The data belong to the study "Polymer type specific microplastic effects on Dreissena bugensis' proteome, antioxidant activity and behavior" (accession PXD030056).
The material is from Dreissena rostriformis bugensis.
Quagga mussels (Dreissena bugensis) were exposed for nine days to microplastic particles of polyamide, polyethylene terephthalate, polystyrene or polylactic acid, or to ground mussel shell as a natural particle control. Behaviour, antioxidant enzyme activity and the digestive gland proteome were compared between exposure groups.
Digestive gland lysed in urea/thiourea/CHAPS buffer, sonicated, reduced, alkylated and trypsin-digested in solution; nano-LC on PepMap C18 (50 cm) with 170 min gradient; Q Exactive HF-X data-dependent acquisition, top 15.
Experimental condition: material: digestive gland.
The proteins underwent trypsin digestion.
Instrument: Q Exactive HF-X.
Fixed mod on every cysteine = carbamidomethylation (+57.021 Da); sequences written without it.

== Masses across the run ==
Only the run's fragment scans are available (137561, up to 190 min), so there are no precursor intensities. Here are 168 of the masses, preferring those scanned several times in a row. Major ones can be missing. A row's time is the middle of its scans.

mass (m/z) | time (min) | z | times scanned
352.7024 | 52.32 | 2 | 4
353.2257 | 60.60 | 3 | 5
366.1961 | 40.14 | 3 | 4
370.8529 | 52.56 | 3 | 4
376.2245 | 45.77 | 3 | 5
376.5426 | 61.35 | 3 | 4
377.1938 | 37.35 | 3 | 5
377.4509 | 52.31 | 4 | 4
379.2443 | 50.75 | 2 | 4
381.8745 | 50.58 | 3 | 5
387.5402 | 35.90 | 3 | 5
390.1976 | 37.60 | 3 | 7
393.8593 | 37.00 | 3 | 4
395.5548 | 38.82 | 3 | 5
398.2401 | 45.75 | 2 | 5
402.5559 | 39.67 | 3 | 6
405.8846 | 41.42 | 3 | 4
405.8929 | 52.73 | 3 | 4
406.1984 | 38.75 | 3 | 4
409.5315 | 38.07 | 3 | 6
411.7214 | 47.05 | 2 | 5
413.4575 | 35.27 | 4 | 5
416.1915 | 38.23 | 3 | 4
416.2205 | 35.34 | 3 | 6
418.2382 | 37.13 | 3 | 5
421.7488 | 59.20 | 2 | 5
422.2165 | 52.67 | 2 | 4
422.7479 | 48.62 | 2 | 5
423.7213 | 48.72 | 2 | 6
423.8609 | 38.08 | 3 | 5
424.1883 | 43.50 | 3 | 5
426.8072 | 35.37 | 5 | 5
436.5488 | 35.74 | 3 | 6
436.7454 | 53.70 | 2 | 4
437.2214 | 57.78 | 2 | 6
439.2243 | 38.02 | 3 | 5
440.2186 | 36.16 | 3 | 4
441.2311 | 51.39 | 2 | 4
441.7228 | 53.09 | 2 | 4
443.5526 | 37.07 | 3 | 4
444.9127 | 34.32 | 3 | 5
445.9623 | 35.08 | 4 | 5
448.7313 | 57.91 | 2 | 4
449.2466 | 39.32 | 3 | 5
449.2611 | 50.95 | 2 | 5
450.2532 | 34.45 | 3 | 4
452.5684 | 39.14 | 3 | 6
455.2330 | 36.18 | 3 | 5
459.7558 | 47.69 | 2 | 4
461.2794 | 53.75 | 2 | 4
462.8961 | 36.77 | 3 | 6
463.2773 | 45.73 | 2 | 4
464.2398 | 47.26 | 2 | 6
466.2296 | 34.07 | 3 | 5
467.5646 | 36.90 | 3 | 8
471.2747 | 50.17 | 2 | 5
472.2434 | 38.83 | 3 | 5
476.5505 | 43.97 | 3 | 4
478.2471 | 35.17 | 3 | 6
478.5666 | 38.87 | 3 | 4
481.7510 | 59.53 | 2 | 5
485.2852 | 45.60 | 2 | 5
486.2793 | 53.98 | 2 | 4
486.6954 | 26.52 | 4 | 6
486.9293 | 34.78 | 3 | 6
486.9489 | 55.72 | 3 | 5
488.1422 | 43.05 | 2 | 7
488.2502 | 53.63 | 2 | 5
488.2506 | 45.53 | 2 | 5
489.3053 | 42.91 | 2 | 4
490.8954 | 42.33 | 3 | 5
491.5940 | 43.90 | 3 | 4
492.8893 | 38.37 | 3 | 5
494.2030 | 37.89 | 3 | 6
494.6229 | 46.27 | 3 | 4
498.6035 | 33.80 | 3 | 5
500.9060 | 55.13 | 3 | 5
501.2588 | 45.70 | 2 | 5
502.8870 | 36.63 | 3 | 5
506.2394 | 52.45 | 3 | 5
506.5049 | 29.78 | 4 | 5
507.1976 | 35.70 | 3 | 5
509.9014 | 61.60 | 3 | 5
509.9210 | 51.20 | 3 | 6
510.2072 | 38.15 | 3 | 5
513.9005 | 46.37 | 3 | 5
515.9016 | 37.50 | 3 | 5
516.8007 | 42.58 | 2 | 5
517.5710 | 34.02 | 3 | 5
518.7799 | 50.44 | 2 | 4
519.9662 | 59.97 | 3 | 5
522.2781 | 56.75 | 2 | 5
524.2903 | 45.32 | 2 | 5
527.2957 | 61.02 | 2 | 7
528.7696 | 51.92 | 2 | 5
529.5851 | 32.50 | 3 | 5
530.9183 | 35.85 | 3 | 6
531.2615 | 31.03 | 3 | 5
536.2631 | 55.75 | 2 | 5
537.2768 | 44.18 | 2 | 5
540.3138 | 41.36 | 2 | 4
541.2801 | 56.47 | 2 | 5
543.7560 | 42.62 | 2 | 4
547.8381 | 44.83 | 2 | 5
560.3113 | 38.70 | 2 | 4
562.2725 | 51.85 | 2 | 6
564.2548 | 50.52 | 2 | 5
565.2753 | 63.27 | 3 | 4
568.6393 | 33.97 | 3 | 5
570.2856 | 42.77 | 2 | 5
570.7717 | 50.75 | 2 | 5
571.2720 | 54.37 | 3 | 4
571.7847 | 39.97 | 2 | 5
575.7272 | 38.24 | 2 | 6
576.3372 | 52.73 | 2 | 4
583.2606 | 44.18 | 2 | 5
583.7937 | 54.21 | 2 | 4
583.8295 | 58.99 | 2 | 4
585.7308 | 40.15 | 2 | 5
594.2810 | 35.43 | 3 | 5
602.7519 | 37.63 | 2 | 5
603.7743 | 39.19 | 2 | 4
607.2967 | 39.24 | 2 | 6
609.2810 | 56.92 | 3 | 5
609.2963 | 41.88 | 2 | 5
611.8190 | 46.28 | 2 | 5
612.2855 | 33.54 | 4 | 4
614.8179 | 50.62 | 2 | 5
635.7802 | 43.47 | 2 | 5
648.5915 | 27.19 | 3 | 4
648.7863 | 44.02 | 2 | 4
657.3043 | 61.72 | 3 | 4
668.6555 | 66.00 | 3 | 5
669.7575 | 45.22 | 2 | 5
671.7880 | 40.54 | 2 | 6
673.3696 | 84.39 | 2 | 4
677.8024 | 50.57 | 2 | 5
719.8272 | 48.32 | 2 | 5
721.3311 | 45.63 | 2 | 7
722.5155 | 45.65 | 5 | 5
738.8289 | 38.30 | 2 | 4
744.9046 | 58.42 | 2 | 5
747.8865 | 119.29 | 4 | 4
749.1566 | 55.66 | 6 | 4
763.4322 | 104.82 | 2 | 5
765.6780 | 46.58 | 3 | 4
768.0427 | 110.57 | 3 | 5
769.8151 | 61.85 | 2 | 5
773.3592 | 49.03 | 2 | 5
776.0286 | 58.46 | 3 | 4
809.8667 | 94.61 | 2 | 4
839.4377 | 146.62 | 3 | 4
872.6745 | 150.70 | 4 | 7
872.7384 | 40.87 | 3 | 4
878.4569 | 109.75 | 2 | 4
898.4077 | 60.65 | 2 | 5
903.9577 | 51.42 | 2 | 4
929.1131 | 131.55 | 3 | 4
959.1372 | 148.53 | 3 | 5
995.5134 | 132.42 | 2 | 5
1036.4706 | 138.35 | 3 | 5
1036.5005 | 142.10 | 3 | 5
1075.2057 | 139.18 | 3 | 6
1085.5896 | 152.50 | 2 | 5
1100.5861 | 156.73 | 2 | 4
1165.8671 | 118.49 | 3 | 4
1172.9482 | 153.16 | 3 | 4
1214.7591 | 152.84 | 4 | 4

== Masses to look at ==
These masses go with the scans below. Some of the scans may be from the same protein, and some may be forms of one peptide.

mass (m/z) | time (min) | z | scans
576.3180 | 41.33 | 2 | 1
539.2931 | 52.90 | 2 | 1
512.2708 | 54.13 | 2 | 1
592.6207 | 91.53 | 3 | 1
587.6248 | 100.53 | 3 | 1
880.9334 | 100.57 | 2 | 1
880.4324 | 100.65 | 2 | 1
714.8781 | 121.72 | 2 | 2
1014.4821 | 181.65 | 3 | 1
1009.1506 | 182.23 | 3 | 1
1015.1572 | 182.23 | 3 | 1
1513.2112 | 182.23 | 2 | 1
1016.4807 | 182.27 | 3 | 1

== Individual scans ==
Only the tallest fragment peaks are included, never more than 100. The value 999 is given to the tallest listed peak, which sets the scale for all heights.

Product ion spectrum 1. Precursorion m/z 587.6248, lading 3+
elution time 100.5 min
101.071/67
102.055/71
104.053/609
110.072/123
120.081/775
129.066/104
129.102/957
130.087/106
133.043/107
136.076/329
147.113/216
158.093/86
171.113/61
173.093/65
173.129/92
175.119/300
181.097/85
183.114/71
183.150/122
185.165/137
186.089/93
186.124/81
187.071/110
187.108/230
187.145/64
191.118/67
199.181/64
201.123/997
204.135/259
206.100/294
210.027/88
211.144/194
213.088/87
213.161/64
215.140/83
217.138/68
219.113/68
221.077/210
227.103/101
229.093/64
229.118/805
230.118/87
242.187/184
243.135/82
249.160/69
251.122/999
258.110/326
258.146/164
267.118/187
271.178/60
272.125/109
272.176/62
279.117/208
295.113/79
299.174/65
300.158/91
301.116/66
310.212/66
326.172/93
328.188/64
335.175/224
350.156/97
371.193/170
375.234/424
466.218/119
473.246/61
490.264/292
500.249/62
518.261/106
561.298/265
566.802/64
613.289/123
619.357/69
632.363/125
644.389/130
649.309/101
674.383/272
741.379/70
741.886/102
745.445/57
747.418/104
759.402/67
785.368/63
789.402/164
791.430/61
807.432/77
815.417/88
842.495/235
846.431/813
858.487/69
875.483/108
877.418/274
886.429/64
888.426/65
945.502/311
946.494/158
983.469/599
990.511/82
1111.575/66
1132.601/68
Candidate peptides: {"MFAGELKPTTAFMMGK selected as M+1": "99%"}
Protein: SCP2 domain-containing protein (DPMN_081156, A0A9D3Y7I5, Dreissena polymorpha)
Ion assignments: 147.113 [y1], 204.135 [y2], 335.175 [y3], 466.218 [y4], 613.289 [y5], 785.368 [y7], 886.429 [y8], 983.469 [y9], 1111.575 [y10], 741.379 [y14++], 279.117 [b2], 350.156 [b3], 649.309 [b6], 129.102 [y1-H2O], 130.087 [y1-NH3], 186.124 [y2-H2O], 187.108 [y2-NH3], 251.122 [a2], 258.110 [int AGE], 300.158 [int GEL], 371.193 [int AGEL], 518.261 [int PTTAF], 102.055 [E immonium], 104.053 [M immonium], 120.081 [F immonium], 741.886 [y14++ isotope]

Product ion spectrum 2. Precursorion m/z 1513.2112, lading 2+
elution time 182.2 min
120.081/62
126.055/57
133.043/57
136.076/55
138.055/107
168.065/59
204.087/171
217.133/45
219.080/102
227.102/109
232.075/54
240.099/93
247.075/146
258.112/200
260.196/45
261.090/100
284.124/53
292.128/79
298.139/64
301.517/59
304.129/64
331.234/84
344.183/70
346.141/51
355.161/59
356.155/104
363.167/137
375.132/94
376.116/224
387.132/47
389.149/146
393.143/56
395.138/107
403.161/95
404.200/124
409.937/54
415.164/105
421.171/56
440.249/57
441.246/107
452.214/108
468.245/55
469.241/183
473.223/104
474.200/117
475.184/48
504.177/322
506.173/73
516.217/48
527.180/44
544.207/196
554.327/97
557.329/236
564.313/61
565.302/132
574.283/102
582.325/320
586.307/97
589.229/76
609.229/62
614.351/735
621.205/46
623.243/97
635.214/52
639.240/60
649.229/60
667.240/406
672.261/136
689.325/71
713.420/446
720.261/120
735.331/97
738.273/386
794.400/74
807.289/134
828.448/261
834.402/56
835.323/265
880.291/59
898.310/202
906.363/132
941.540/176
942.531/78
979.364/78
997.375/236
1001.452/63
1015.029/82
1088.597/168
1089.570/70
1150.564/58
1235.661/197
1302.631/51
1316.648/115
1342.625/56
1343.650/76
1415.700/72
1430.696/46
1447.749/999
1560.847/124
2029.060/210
Candidate peptides: {"DMEQYACVPGSNLLPDFFLDVGPEALK": "99%"}
Protein: SCP2 domain-containing protein (DPMN_081156, A0A9D3Y7I5, Dreissena polymorpha)
Ion assignments: 260.196 [y2], 331.234 [y3], 557.329 [y5], 614.351 [y6], 713.420 [y7], 828.448 [y8], 941.540 [y9], 1088.597 [y10], 1235.661 [y11], 1447.749 [y13], 1560.847 [y14], 2029.060 [y19], 1015.029 [y19++], 247.075 [b2], 376.116 [b3], 504.177 [b4], 667.240 [b5], 738.273 [b6], 898.310 [b7], 997.375 [b8], 1316.648 [y24-H2O++], 649.229 [b5-H2O], 720.261 [b6-H2O], 880.291 [b7-H2O], 979.364 [b8-H2O], 219.080 [a2], 639.240 [a5], 227.102 [int PE], 232.075 [int AC], 261.090 [int ME], 284.124 [int GPE], 292.128 [int QY], 298.139 [int PEA], 355.161 [int GPEA], 356.155 [int PGSN], 363.167 [int QYA], 389.149 [int MEQ], 395.138 [int YAC], 403.161 [int EQY-H2O], 421.171 [int EQY], 469.241 [int PGSNL], 582.325 [int PGSNLL], 735.331 [int PDFFLD], 120.081 [F immonium], 133.043 [C(cam) immonium], 136.076 [Y immonium]

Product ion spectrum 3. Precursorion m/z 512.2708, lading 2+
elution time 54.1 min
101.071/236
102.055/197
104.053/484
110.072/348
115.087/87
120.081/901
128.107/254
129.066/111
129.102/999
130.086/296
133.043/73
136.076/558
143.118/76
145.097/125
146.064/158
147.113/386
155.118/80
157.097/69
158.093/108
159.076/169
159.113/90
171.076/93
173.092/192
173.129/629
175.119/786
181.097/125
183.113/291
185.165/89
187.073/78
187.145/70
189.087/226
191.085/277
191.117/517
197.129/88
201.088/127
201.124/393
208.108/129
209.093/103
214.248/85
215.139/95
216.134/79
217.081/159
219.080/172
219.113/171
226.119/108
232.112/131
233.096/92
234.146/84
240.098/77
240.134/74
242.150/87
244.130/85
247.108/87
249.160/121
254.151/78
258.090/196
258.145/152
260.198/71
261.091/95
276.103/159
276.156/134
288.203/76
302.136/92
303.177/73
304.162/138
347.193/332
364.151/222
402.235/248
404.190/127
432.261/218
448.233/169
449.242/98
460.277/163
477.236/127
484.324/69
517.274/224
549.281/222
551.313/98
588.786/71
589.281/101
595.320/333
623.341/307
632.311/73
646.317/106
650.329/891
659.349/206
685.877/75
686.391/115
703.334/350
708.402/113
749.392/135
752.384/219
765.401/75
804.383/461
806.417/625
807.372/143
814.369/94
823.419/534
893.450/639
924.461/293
Candidate peptides: {"VTAEYLAEK": "99%"}
Protein: Uncharacterized protein (DPMN_034382, A0A9D4M7G5, Dreissena polymorpha)
Ion assignments: 147.113 [y1], 276.156 [y2], 347.193 [y3], 460.277 [y4], 623.341 [y5], 752.384 [y6], 823.419 [y7], 924.461 [y8], 201.124 [b2], 129.102 [y1-H2O], 130.086 [y1-NH3], 258.145 [y2-H2O], 183.113 [b2-H2O], 254.151 [b3-H2O], 173.129 [a2], 302.136 [int TAE], 364.151 [int AEY], 477.236 [int AEYL], 102.055 [E immonium], 136.076 [Y immonium]
Looks chimeric with: MSGVTTCLR, 2+, precursor 512.75. Ions: 175.119 [y1], 219.080 [b2], 276.103 [b3], 288.203 [y2], 448.233 [y3], 549.281 [y4], 650.329 [y5], 806.417 [y7], 893.450 [y8]

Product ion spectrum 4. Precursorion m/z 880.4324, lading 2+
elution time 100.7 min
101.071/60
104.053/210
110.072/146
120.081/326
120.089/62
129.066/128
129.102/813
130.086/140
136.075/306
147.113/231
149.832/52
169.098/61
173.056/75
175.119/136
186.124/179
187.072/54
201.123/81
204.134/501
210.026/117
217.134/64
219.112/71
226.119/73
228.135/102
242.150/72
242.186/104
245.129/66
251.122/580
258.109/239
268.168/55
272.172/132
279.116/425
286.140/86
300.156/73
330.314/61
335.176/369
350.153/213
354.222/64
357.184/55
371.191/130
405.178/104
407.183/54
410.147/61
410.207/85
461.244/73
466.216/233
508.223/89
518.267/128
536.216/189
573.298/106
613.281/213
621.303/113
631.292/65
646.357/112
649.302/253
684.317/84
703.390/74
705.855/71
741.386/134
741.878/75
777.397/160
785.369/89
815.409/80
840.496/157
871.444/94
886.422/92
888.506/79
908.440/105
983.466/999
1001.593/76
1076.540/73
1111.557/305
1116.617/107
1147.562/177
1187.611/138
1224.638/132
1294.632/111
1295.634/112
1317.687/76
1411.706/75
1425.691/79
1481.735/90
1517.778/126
Candidate peptides: {"MFAGELKPTTAFMMGK": "99%"}
Protein: SCP2 domain-containing protein (DPMN_081156, A0A9D3Y7I5, Dreissena polymorpha)
Ion assignments: 147.113 [y1], 204.134 [y2], 335.176 [y3], 466.216 [y4], 613.281 [y5], 684.317 [y6], 785.369 [y7], 886.422 [y8], 983.466 [y9], 1111.557 [y10], 1224.638 [y11], 705.855 [y13++], 1481.735 [y14], 741.386 [y14++], 279.116 [b2], 350.153 [b3], 536.216 [b5], 649.302 [b6], 777.397 [b7], 1076.540 [b10], 1147.562 [b11], 1294.632 [b12], 1425.691 [b13], 129.102 [y1-H2O], 130.086 [y1-NH3], 186.124 [y2-H2O], 631.292 [b6-H2O], 251.122 [a2], 508.223 [a5], 621.303 [a6], 101.071 [int AG-CO], 129.066 [int AG], 187.072 [int GE], 219.112 [int FA], 242.186 [int LK], 258.109 [int AGE], 300.156 [int GEL], 371.191 [int AGEL], 405.178 [int FAGE], 104.053 [M immonium], 120.081 [F immonium], 1295.634 [b12 isotope]

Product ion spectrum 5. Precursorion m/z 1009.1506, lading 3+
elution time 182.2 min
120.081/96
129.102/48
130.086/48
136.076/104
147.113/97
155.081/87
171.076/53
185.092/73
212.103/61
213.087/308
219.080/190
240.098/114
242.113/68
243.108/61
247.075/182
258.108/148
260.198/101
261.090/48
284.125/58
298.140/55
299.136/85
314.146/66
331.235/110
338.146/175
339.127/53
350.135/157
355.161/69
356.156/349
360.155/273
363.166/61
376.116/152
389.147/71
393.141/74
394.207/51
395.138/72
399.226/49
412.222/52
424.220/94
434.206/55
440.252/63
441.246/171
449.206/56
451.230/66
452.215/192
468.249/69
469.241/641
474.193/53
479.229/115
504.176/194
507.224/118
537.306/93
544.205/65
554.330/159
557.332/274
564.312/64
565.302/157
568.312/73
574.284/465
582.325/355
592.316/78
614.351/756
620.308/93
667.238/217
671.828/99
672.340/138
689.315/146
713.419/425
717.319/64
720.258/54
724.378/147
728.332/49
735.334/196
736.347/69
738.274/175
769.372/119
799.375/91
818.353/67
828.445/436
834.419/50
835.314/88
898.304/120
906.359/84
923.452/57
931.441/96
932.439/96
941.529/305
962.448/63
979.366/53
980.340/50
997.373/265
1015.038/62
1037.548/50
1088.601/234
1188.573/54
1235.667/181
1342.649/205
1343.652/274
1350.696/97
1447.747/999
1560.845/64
Same neutral mass as scan 2, at another charge and at about the same time. Shared peaks include scan 2's y7, y8, y9, y10, y11, y13, y14 and y19++.
Candidate peptides: {"DMEQYACVPGSNLLPDFFLDVGPEALK": "99%"}
Protein: SCP2 domain-containing protein (DPMN_081156, A0A9D3Y7I5, Dreissena polymorpha)
Ion assignments: 147.113 [y1], 260.198 [y2], 331.235 [y3], 557.332 [y5], 614.351 [y6], 713.419 [y7], 828.445 [y8], 941.529 [y9], 1088.601 [y10], 1235.667 [y11], 1350.696 [y12], 1447.747 [y13], 724.378 [y13++], 1560.845 [y14], 1015.038 [y19++], 247.075 [b2], 376.116 [b3], 504.176 [b4], 667.238 [b5], 738.274 [b6], 898.304 [b7], 997.373 [b8], 129.102 [y1-H2O], 130.086 [y1-NH3], 720.258 [b6-H2O], 979.366 [b8-H2O], 980.340 [b8-NH3], 219.080 [a2], 155.081 [int PG], 185.092 [int PD-CO], 213.087 [int PD], 240.098 [int EQ-H2O], 242.113 [int PGS], 258.108 [int EQ], 261.090 [int ME], 284.125 [int GPE], 298.140 [int PEA], 355.161 [int GPEA], 356.156 [int PGSN], 360.155 [int PDF], 363.166 [int QYA], 389.147 [int MEQ], 395.138 [int YAC], 469.241 [int PGSNL], 507.224 [int PDFF], 582.325 [int PGSNLL], 620.308 [int PDFFL], 735.334 [int PDFFLD], 120.081 [F immonium], 136.076 [Y immonium]
Looks chimeric with: YADVLFDVLFAGGQLAPGGSILEDPDQSK, 3+, precursor 1008.17. Ions: 350.135 [b3], 449.206 [b4], 574.284 [y5], 689.315 [y6], 818.353 [y7], 923.452 [b8], 931.441 [y8], 1188.573 [y11], 1342.649 [y13]

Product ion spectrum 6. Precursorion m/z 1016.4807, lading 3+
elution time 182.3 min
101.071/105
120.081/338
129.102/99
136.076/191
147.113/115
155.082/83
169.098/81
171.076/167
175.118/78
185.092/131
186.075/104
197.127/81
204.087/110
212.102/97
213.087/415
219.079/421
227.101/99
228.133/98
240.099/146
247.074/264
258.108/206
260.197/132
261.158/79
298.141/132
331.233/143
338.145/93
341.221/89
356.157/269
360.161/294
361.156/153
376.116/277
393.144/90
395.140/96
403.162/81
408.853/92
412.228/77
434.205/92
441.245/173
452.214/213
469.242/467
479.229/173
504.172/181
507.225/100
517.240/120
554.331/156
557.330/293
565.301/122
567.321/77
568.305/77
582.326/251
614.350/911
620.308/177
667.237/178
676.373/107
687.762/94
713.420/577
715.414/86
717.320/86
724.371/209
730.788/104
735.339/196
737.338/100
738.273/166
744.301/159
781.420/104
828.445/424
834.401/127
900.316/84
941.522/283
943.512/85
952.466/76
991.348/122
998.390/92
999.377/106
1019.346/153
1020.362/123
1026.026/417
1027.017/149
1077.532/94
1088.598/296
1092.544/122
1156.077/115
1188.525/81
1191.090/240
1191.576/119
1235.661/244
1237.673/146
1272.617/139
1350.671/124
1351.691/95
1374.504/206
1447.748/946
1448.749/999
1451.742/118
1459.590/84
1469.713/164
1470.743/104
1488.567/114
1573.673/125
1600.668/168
Candidate peptides: no reliable match

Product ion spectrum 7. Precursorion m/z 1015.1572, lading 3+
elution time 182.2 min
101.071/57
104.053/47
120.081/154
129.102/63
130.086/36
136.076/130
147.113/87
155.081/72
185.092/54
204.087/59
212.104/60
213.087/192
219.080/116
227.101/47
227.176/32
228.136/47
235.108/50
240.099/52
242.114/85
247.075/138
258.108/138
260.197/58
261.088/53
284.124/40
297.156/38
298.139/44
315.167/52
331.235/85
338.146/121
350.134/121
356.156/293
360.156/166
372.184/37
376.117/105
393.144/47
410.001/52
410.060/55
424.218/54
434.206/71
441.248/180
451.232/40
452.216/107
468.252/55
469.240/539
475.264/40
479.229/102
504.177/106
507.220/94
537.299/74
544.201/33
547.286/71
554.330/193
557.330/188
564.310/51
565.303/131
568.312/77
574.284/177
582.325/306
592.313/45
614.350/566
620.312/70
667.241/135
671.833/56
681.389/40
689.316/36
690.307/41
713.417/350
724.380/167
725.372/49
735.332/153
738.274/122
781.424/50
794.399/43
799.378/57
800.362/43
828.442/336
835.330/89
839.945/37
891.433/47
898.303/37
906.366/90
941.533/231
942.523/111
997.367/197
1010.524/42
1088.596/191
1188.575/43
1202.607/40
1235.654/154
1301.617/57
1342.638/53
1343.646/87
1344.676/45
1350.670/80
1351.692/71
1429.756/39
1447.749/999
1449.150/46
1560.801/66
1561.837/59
Candidate peptides: {"DMEQYACVP(+15.99)GSNLLPDFFLDVGPEALK selected as M+2": "90%"}
Protein: SCP2 domain-containing protein (DPMN_081156, A0A9D3Y7I5, Dreissena polymorpha)
Ion assignments: 147.113 [y1], 260.197 [y2], 331.235 [y3], 557.330 [y5], 614.350 [y6], 713.417 [y7], 828.442 [y8], 941.533 [y9], 1088.596 [y10], 1235.654 [y11], 1350.670 [y12], 1447.749 [y13], 724.380 [y13++], 1560.801 [y14], 247.075 [b2], 376.117 [b3], 504.177 [b4], 667.241 [b5], 738.274 [b6], 898.303 [b7], 997.367 [b8], 129.102 [y1-H2O], 130.086 [y1-NH3], 1429.756 [y13-H2O], 219.080 [a2], 155.081 [int GP], 185.092 [int PD-CO], 213.087 [int PD], 227.101 [int PE], 227.176 [int LL], 228.136 [int NL], 235.108 [int YA], 240.099 [int EQ-H2O], 258.108 [int EQ], 261.088 [int ME], 284.124 [int GPE], 297.156 [int SNL-H2O], 298.139 [int PEA], 315.167 [int SNL], 360.156 [int PDF], 372.184 [int GSNL], 507.220 [int PDFF], 735.332 [int PDFFLD], 101.071 [Q immonium], 104.053 [M immonium], 120.081 [F immonium], 136.076 [Y immonium]

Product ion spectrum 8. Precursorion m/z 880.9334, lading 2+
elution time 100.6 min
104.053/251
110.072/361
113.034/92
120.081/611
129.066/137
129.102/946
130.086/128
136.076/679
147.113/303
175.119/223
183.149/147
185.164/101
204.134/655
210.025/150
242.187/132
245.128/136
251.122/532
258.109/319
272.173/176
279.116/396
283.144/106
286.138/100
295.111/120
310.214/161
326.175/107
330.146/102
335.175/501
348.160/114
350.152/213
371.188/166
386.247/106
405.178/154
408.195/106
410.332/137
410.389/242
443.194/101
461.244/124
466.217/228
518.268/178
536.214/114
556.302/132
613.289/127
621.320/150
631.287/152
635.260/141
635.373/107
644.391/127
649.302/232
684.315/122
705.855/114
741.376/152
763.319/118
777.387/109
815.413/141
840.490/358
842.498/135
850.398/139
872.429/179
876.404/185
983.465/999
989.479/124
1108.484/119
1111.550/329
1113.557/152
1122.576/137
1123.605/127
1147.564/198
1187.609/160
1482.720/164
Candidate peptides: {"MFAGELKPTTAFMMGK selected as M+1": "99%"}
Protein: SCP2 domain-containing protein (DPMN_081156, A0A9D3Y7I5, Dreissena polymorpha)
Ion assignments: 147.113 [y1], 204.134 [y2], 335.175 [y3], 466.217 [y4], 613.289 [y5], 684.315 [y6], 983.465 [y9], 1111.550 [y10], 705.855 [y13++], 741.376 [y14++], 279.116 [b2], 350.152 [b3], 536.214 [b5], 649.302 [b6], 777.387 [b7], 1147.564 [b11], 129.102 [y1-H2O], 130.086 [y1-NH3], 631.287 [b6-H2O], 251.122 [a2], 129.066 [int AG], 242.187 [int LK], 258.109 [int AGE], 371.188 [int AGEL], 405.178 [int FAGE], 104.053 [M immonium], 120.081 [F immonium]

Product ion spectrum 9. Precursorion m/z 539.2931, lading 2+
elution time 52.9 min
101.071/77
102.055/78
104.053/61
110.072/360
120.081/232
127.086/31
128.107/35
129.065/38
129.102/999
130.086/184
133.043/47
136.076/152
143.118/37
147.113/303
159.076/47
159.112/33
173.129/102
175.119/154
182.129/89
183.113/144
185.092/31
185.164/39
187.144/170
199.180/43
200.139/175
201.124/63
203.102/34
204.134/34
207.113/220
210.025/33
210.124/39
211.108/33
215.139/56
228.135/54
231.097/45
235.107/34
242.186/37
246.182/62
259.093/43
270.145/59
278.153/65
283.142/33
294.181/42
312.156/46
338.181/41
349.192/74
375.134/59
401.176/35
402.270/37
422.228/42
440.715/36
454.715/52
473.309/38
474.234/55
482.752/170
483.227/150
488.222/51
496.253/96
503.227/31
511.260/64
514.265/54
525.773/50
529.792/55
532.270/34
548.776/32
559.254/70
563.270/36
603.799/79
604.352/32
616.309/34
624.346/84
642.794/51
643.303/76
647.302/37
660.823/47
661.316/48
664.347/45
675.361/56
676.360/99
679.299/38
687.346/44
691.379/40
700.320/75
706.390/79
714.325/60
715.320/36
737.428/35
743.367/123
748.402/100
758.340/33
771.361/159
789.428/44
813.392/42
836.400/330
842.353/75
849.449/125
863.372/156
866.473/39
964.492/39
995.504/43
Candidate peptides: {"IKGDMALAMK": "99%"}
Protein: SCP2 domain-containing protein (DPMN_081156, A0A9D3Y7I5, Dreissena polymorpha)
Ion assignments: 147.113 [y1], 278.153 [y2], 349.192 [y3], 664.347 [y6], 836.400 [y8], 964.492 [y9], 482.752 [y9++], 242.186 [b2], 616.309 [b6], 129.102 [y1-H2O], 130.086 [y1-NH3], 474.234 [y9-NH3++], 104.053 [M immonium]
Looks chimeric with: QVTGSMAGVVK, 2+, precursor 538.79. Ions: 228.135 [b2], 246.182 [y2], 402.270 [y4], 473.309 [y5], 604.352 [y6], 691.379 [y7], 748.402 [y8], 849.449 [y9]

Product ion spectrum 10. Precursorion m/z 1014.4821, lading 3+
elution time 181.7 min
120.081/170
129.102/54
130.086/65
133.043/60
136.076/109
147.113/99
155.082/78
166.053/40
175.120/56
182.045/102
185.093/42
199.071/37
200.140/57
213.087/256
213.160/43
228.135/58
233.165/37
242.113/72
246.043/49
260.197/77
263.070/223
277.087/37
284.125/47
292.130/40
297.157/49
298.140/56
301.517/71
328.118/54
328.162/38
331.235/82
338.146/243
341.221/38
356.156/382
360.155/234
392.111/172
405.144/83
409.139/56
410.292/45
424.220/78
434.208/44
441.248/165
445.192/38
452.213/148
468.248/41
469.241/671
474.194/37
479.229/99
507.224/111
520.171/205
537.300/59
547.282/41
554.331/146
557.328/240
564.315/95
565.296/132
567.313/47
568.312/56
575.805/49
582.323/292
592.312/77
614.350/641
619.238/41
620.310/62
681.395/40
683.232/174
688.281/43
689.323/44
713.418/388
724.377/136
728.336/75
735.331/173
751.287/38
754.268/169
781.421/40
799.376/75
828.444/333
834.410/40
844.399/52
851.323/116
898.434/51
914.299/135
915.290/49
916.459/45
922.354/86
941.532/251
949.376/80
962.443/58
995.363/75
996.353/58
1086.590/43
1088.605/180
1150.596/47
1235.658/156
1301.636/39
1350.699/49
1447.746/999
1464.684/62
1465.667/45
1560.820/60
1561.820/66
Compared with scan 5, this peptide measures about 15.99 Da heavier. Recurring here: that scan's y8, y9, y10, y11, y12, y13, y13++ and y14. Shifted by that mass: scan 5's b2 to 263.070, b3 to 392.111, b4 to 520.171, b5 to 683.232, b6 to 754.268.
Candidate peptides: {"DM(+15.99)EQYACVPGSNLLPDFFLDVGPEALK": "99%"}
Protein: SCP2 domain-containing protein (DPMN_081156, A0A9D3Y7I5, Dreissena polymorpha)
Ion assignments: 147.113 [y1], 260.197 [y2], 331.235 [y3], 557.328 [y5], 614.350 [y6], 713.418 [y7], 828.444 [y8], 941.532 [y9], 1088.605 [y10], 1235.658 [y11], 1350.699 [y12], 1447.746 [y13], 724.377 [y13++], 1560.820 [y14], 263.070 [b2], 392.111 [b3], 520.171 [b4], 683.232 [b5], 754.268 [b6], 914.299 [b7], 129.102 [y1-H2O], 130.086 [y1-NH3], 199.071 [b2-CH4SO], 619.238 [b5-CH4SO], 949.376 [b8-CH4SO], 995.363 [b8-H2O], 996.353 [b8-NH3], 155.082 [int PG], 185.093 [int PD-CO], 200.140 [int NL-CO], 213.087 [int PD], 228.135 [int NL], 242.113 [int PGS], 277.087 [int M(+15.99)E], 284.125 [int GPE], 292.130 [int QY], 298.140 [int PEA], 356.156 [int PGSN], 360.155 [int PDF], 405.144 [int M(+15.99)EQ], 469.241 [int PGSNL], 507.224 [int PDFF], 582.323 [int PGSNLL], 620.310 [int PDFFL], 735.331 [int PDFFLD], 120.081 [F immonium], 133.043 [C(cam) immonium], 136.076 [Y immonium], 1561.820 [y14 isotope]

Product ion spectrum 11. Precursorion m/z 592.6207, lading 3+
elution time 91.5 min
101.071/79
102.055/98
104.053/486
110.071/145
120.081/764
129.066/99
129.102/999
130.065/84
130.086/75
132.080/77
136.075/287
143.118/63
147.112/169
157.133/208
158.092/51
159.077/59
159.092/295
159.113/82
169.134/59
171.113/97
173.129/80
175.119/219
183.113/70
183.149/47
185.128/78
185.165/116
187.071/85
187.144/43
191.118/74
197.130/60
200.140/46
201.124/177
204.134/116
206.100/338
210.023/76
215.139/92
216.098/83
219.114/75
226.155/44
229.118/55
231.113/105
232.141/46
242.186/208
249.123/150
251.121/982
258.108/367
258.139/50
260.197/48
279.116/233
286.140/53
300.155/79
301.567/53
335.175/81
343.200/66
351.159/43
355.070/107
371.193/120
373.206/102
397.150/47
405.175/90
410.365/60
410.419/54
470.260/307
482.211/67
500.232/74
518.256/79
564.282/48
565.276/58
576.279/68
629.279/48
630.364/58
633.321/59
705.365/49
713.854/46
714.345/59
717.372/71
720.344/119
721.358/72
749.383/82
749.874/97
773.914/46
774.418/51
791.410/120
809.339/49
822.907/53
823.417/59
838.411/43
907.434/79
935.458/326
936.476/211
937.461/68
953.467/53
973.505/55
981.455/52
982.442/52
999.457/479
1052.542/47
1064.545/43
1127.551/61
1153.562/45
Against scan 4, this peptide measures about 15.99 Da heavier. The peaks in common include that scan's b2, y1, y2 and y3. Shifted by that mass, divided by the ion's charge: that scan's y4 to 482.211, y5 to 629.279, y9 to 999.457, y10 to 1127.551, y13++ to 713.854.
Candidate peptides: {"MFAGELKPTTAFM(+15.99)MGK": "90%", "MFAGELKPTTAFMM(+15.99)GK": "5%"}
The fragments leave the site open.
Protein: SCP2 domain-containing protein (DPMN_081156, A0A9D3Y7I5, Dreissena polymorpha)
Ion assignments under the best match: 147.112 [y1], 204.134 [y2], 335.175 [y3], 482.211 [y4], 629.279 [y5], 999.457 [y9], 500.232 [y9++], 1127.551 [y10], 564.282 [y10++], 713.854 [y13++], 749.383 [y14++], 822.907 [y15++], 279.116 [b2], 721.358 [b13++], 129.102 [y1-H2O], 130.086 [y1-NH3], 565.276 [y5-CH4SO], 838.411 [y8-CH4SO], 935.458 [y9-CH4SO], 981.455 [y9-H2O], 982.442 [y9-NH3], 717.372 [y14-CH4SO++], 251.121 [a2], 258.108 [int AGE], 300.155 [int GEL], 371.193 [int AGEL], 405.175 [int FAGE], 102.055 [E immonium], 104.053 [M immonium], 120.081 [F immonium]

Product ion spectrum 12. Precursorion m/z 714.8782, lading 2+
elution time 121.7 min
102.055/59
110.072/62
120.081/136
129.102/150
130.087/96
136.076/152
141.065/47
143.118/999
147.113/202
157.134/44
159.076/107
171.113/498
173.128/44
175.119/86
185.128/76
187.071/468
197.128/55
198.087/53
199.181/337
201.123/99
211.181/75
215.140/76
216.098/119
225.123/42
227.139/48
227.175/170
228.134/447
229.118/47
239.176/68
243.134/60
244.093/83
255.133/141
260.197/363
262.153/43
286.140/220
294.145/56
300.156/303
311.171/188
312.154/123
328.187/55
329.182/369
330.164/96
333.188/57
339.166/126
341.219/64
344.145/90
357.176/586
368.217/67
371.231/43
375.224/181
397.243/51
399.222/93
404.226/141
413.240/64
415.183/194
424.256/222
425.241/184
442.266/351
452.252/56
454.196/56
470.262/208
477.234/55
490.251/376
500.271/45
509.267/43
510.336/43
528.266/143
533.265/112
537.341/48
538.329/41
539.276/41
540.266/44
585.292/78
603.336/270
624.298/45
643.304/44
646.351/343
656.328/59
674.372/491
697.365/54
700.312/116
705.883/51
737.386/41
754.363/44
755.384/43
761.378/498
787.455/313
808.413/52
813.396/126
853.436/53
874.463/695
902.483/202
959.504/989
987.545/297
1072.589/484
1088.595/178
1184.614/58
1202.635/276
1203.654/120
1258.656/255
Candidate peptides: no peptide assigned

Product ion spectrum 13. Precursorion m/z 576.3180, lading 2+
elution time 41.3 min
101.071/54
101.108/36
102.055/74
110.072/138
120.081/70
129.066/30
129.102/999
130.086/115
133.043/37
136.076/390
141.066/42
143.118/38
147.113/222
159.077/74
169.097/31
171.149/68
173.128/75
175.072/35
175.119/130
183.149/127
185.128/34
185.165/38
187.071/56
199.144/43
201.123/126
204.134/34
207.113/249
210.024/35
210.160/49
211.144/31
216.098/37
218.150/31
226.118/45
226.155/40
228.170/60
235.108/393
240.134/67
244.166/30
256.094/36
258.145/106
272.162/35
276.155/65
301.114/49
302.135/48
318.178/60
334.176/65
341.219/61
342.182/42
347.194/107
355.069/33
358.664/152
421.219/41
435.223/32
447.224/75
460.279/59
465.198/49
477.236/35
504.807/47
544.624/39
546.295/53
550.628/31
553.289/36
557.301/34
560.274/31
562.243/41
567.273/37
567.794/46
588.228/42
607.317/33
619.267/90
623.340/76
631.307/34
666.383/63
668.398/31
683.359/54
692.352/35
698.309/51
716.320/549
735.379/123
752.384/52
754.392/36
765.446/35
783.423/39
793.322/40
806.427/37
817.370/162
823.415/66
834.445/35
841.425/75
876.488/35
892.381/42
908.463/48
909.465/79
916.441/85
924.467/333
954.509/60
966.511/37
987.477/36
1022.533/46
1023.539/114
Relative to scan 3, the neutral mass is about 128.09 Da heavier. Shared peaks include that scan's y1, y2, y3, y4, y5, y6, y7 and y8.
Candidate peptides: {"KVTAEYLAEK": "99%"}
Protein: Uncharacterized protein (DPMN_034382, A0A9D4M7G5, Dreissena polymorpha)
Ion assignments: 147.113 [y1], 276.155 [y2], 347.194 [y3], 460.279 [y4], 623.340 [y5], 752.384 [y6], 823.415 [y7], 924.467 [y8], 1023.539 [y9], 228.170 [b2], 692.352 [b6], 876.488 [b8], 129.102 [y1-H2O], 130.086 [y1-NH3], 258.145 [y2-H2O], 210.160 [b2-H2O], 211.144 [b2-NH3], 101.108 [a1], 272.162 [int VTA], 302.135 [int TAE], 465.198 [int TAEY], 477.236 [int AEYL], 102.055 [E immonium], 136.076 [Y immonium]
Looks chimeric with: YAVTPGDEGGGK, 2+, precursor 575.77. Ions: 204.134 [y2], 235.108 [b2], 318.178 [y4], 334.176 [b3], 435.223 [b4], 562.243 [y6], 619.267 [y7], 716.320 [y8], 817.370 [y9], 916.441 [y10], 987.477 [y11]

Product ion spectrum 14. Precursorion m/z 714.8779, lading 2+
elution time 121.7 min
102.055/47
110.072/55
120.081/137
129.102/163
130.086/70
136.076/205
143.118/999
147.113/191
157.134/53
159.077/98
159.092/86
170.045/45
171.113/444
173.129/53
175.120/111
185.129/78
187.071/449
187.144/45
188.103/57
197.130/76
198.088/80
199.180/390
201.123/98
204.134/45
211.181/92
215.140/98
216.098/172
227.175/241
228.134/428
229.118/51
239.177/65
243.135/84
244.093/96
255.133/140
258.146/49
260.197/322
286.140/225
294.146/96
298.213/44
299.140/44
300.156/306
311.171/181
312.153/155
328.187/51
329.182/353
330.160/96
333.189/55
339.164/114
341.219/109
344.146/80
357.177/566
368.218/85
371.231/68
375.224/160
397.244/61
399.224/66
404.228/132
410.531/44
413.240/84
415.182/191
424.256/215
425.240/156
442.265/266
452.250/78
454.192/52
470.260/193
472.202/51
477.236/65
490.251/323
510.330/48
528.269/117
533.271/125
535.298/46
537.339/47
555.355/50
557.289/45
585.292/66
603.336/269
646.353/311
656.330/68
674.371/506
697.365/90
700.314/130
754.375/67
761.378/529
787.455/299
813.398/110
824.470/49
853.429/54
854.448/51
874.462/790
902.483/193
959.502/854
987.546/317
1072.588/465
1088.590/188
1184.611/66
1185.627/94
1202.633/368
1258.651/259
Candidate peptides: not identified

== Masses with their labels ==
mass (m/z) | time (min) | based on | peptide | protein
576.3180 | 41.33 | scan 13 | KVTAEYLAEK | Uncharacterized protein (A0A9D4M7G5)
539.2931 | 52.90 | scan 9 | IKGDMALAMK | SCP2 domain-containing protein (A0A9D3Y7I5)
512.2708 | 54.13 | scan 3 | VTAEYLAEK | Uncharacterized protein (A0A9D4M7G5)
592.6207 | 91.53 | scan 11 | MFAGELKPTTAFM(+15.99)MGK (site uncertain) | SCP2 domain-containing protein (A0A9D3Y7I5)
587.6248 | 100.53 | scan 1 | MFAGELKPTTAFMMGK selected as M+1 | SCP2 domain-containing protein (A0A9D3Y7I5)
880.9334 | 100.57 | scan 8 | MFAGELKPTTAFMMGK selected as M+1 | SCP2 domain-containing protein (A0A9D3Y7I5)
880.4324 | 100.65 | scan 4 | MFAGELKPTTAFMMGK | SCP2 domain-containing protein (A0A9D3Y7I5)
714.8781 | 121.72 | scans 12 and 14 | unknown | -
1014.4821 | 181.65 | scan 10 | DM(+15.99)EQYACVPGSNLLPDFFLDVGPEALK | SCP2 domain-containing protein (A0A9D3Y7I5)
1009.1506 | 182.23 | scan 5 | DMEQYACVPGSNLLPDFFLDVGPEALK | SCP2 domain-containing protein (A0A9D3Y7I5)
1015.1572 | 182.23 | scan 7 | DMEQYACVP(+15.99)GSNLLPDFFLDVGPEALK selected as M+2 | SCP2 domain-containing protein (A0A9D3Y7I5)
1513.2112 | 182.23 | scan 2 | DMEQYACVPGSNLLPDFFLDVGPEALK | SCP2 domain-containing protein (A0A9D3Y7I5)
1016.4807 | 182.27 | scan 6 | unknown | -

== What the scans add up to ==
- Scans 1, 2, 4, 5, 7, 8, 9, 10 and 11: 3 peptides of SCP2 domain-containing protein (DPMN_081156, A0A9D3Y7I5, Dreissena polymorpha). These scans cover residues 52-78, 172-187 and 190-199 of its 211 residues.
- Scans 3 and 13: 2 peptides of Uncharacterized protein (DPMN_034382, A0A9D4M7G5, Dreissena polymorpha). These scans cover residues 8-17 of its 92 residues.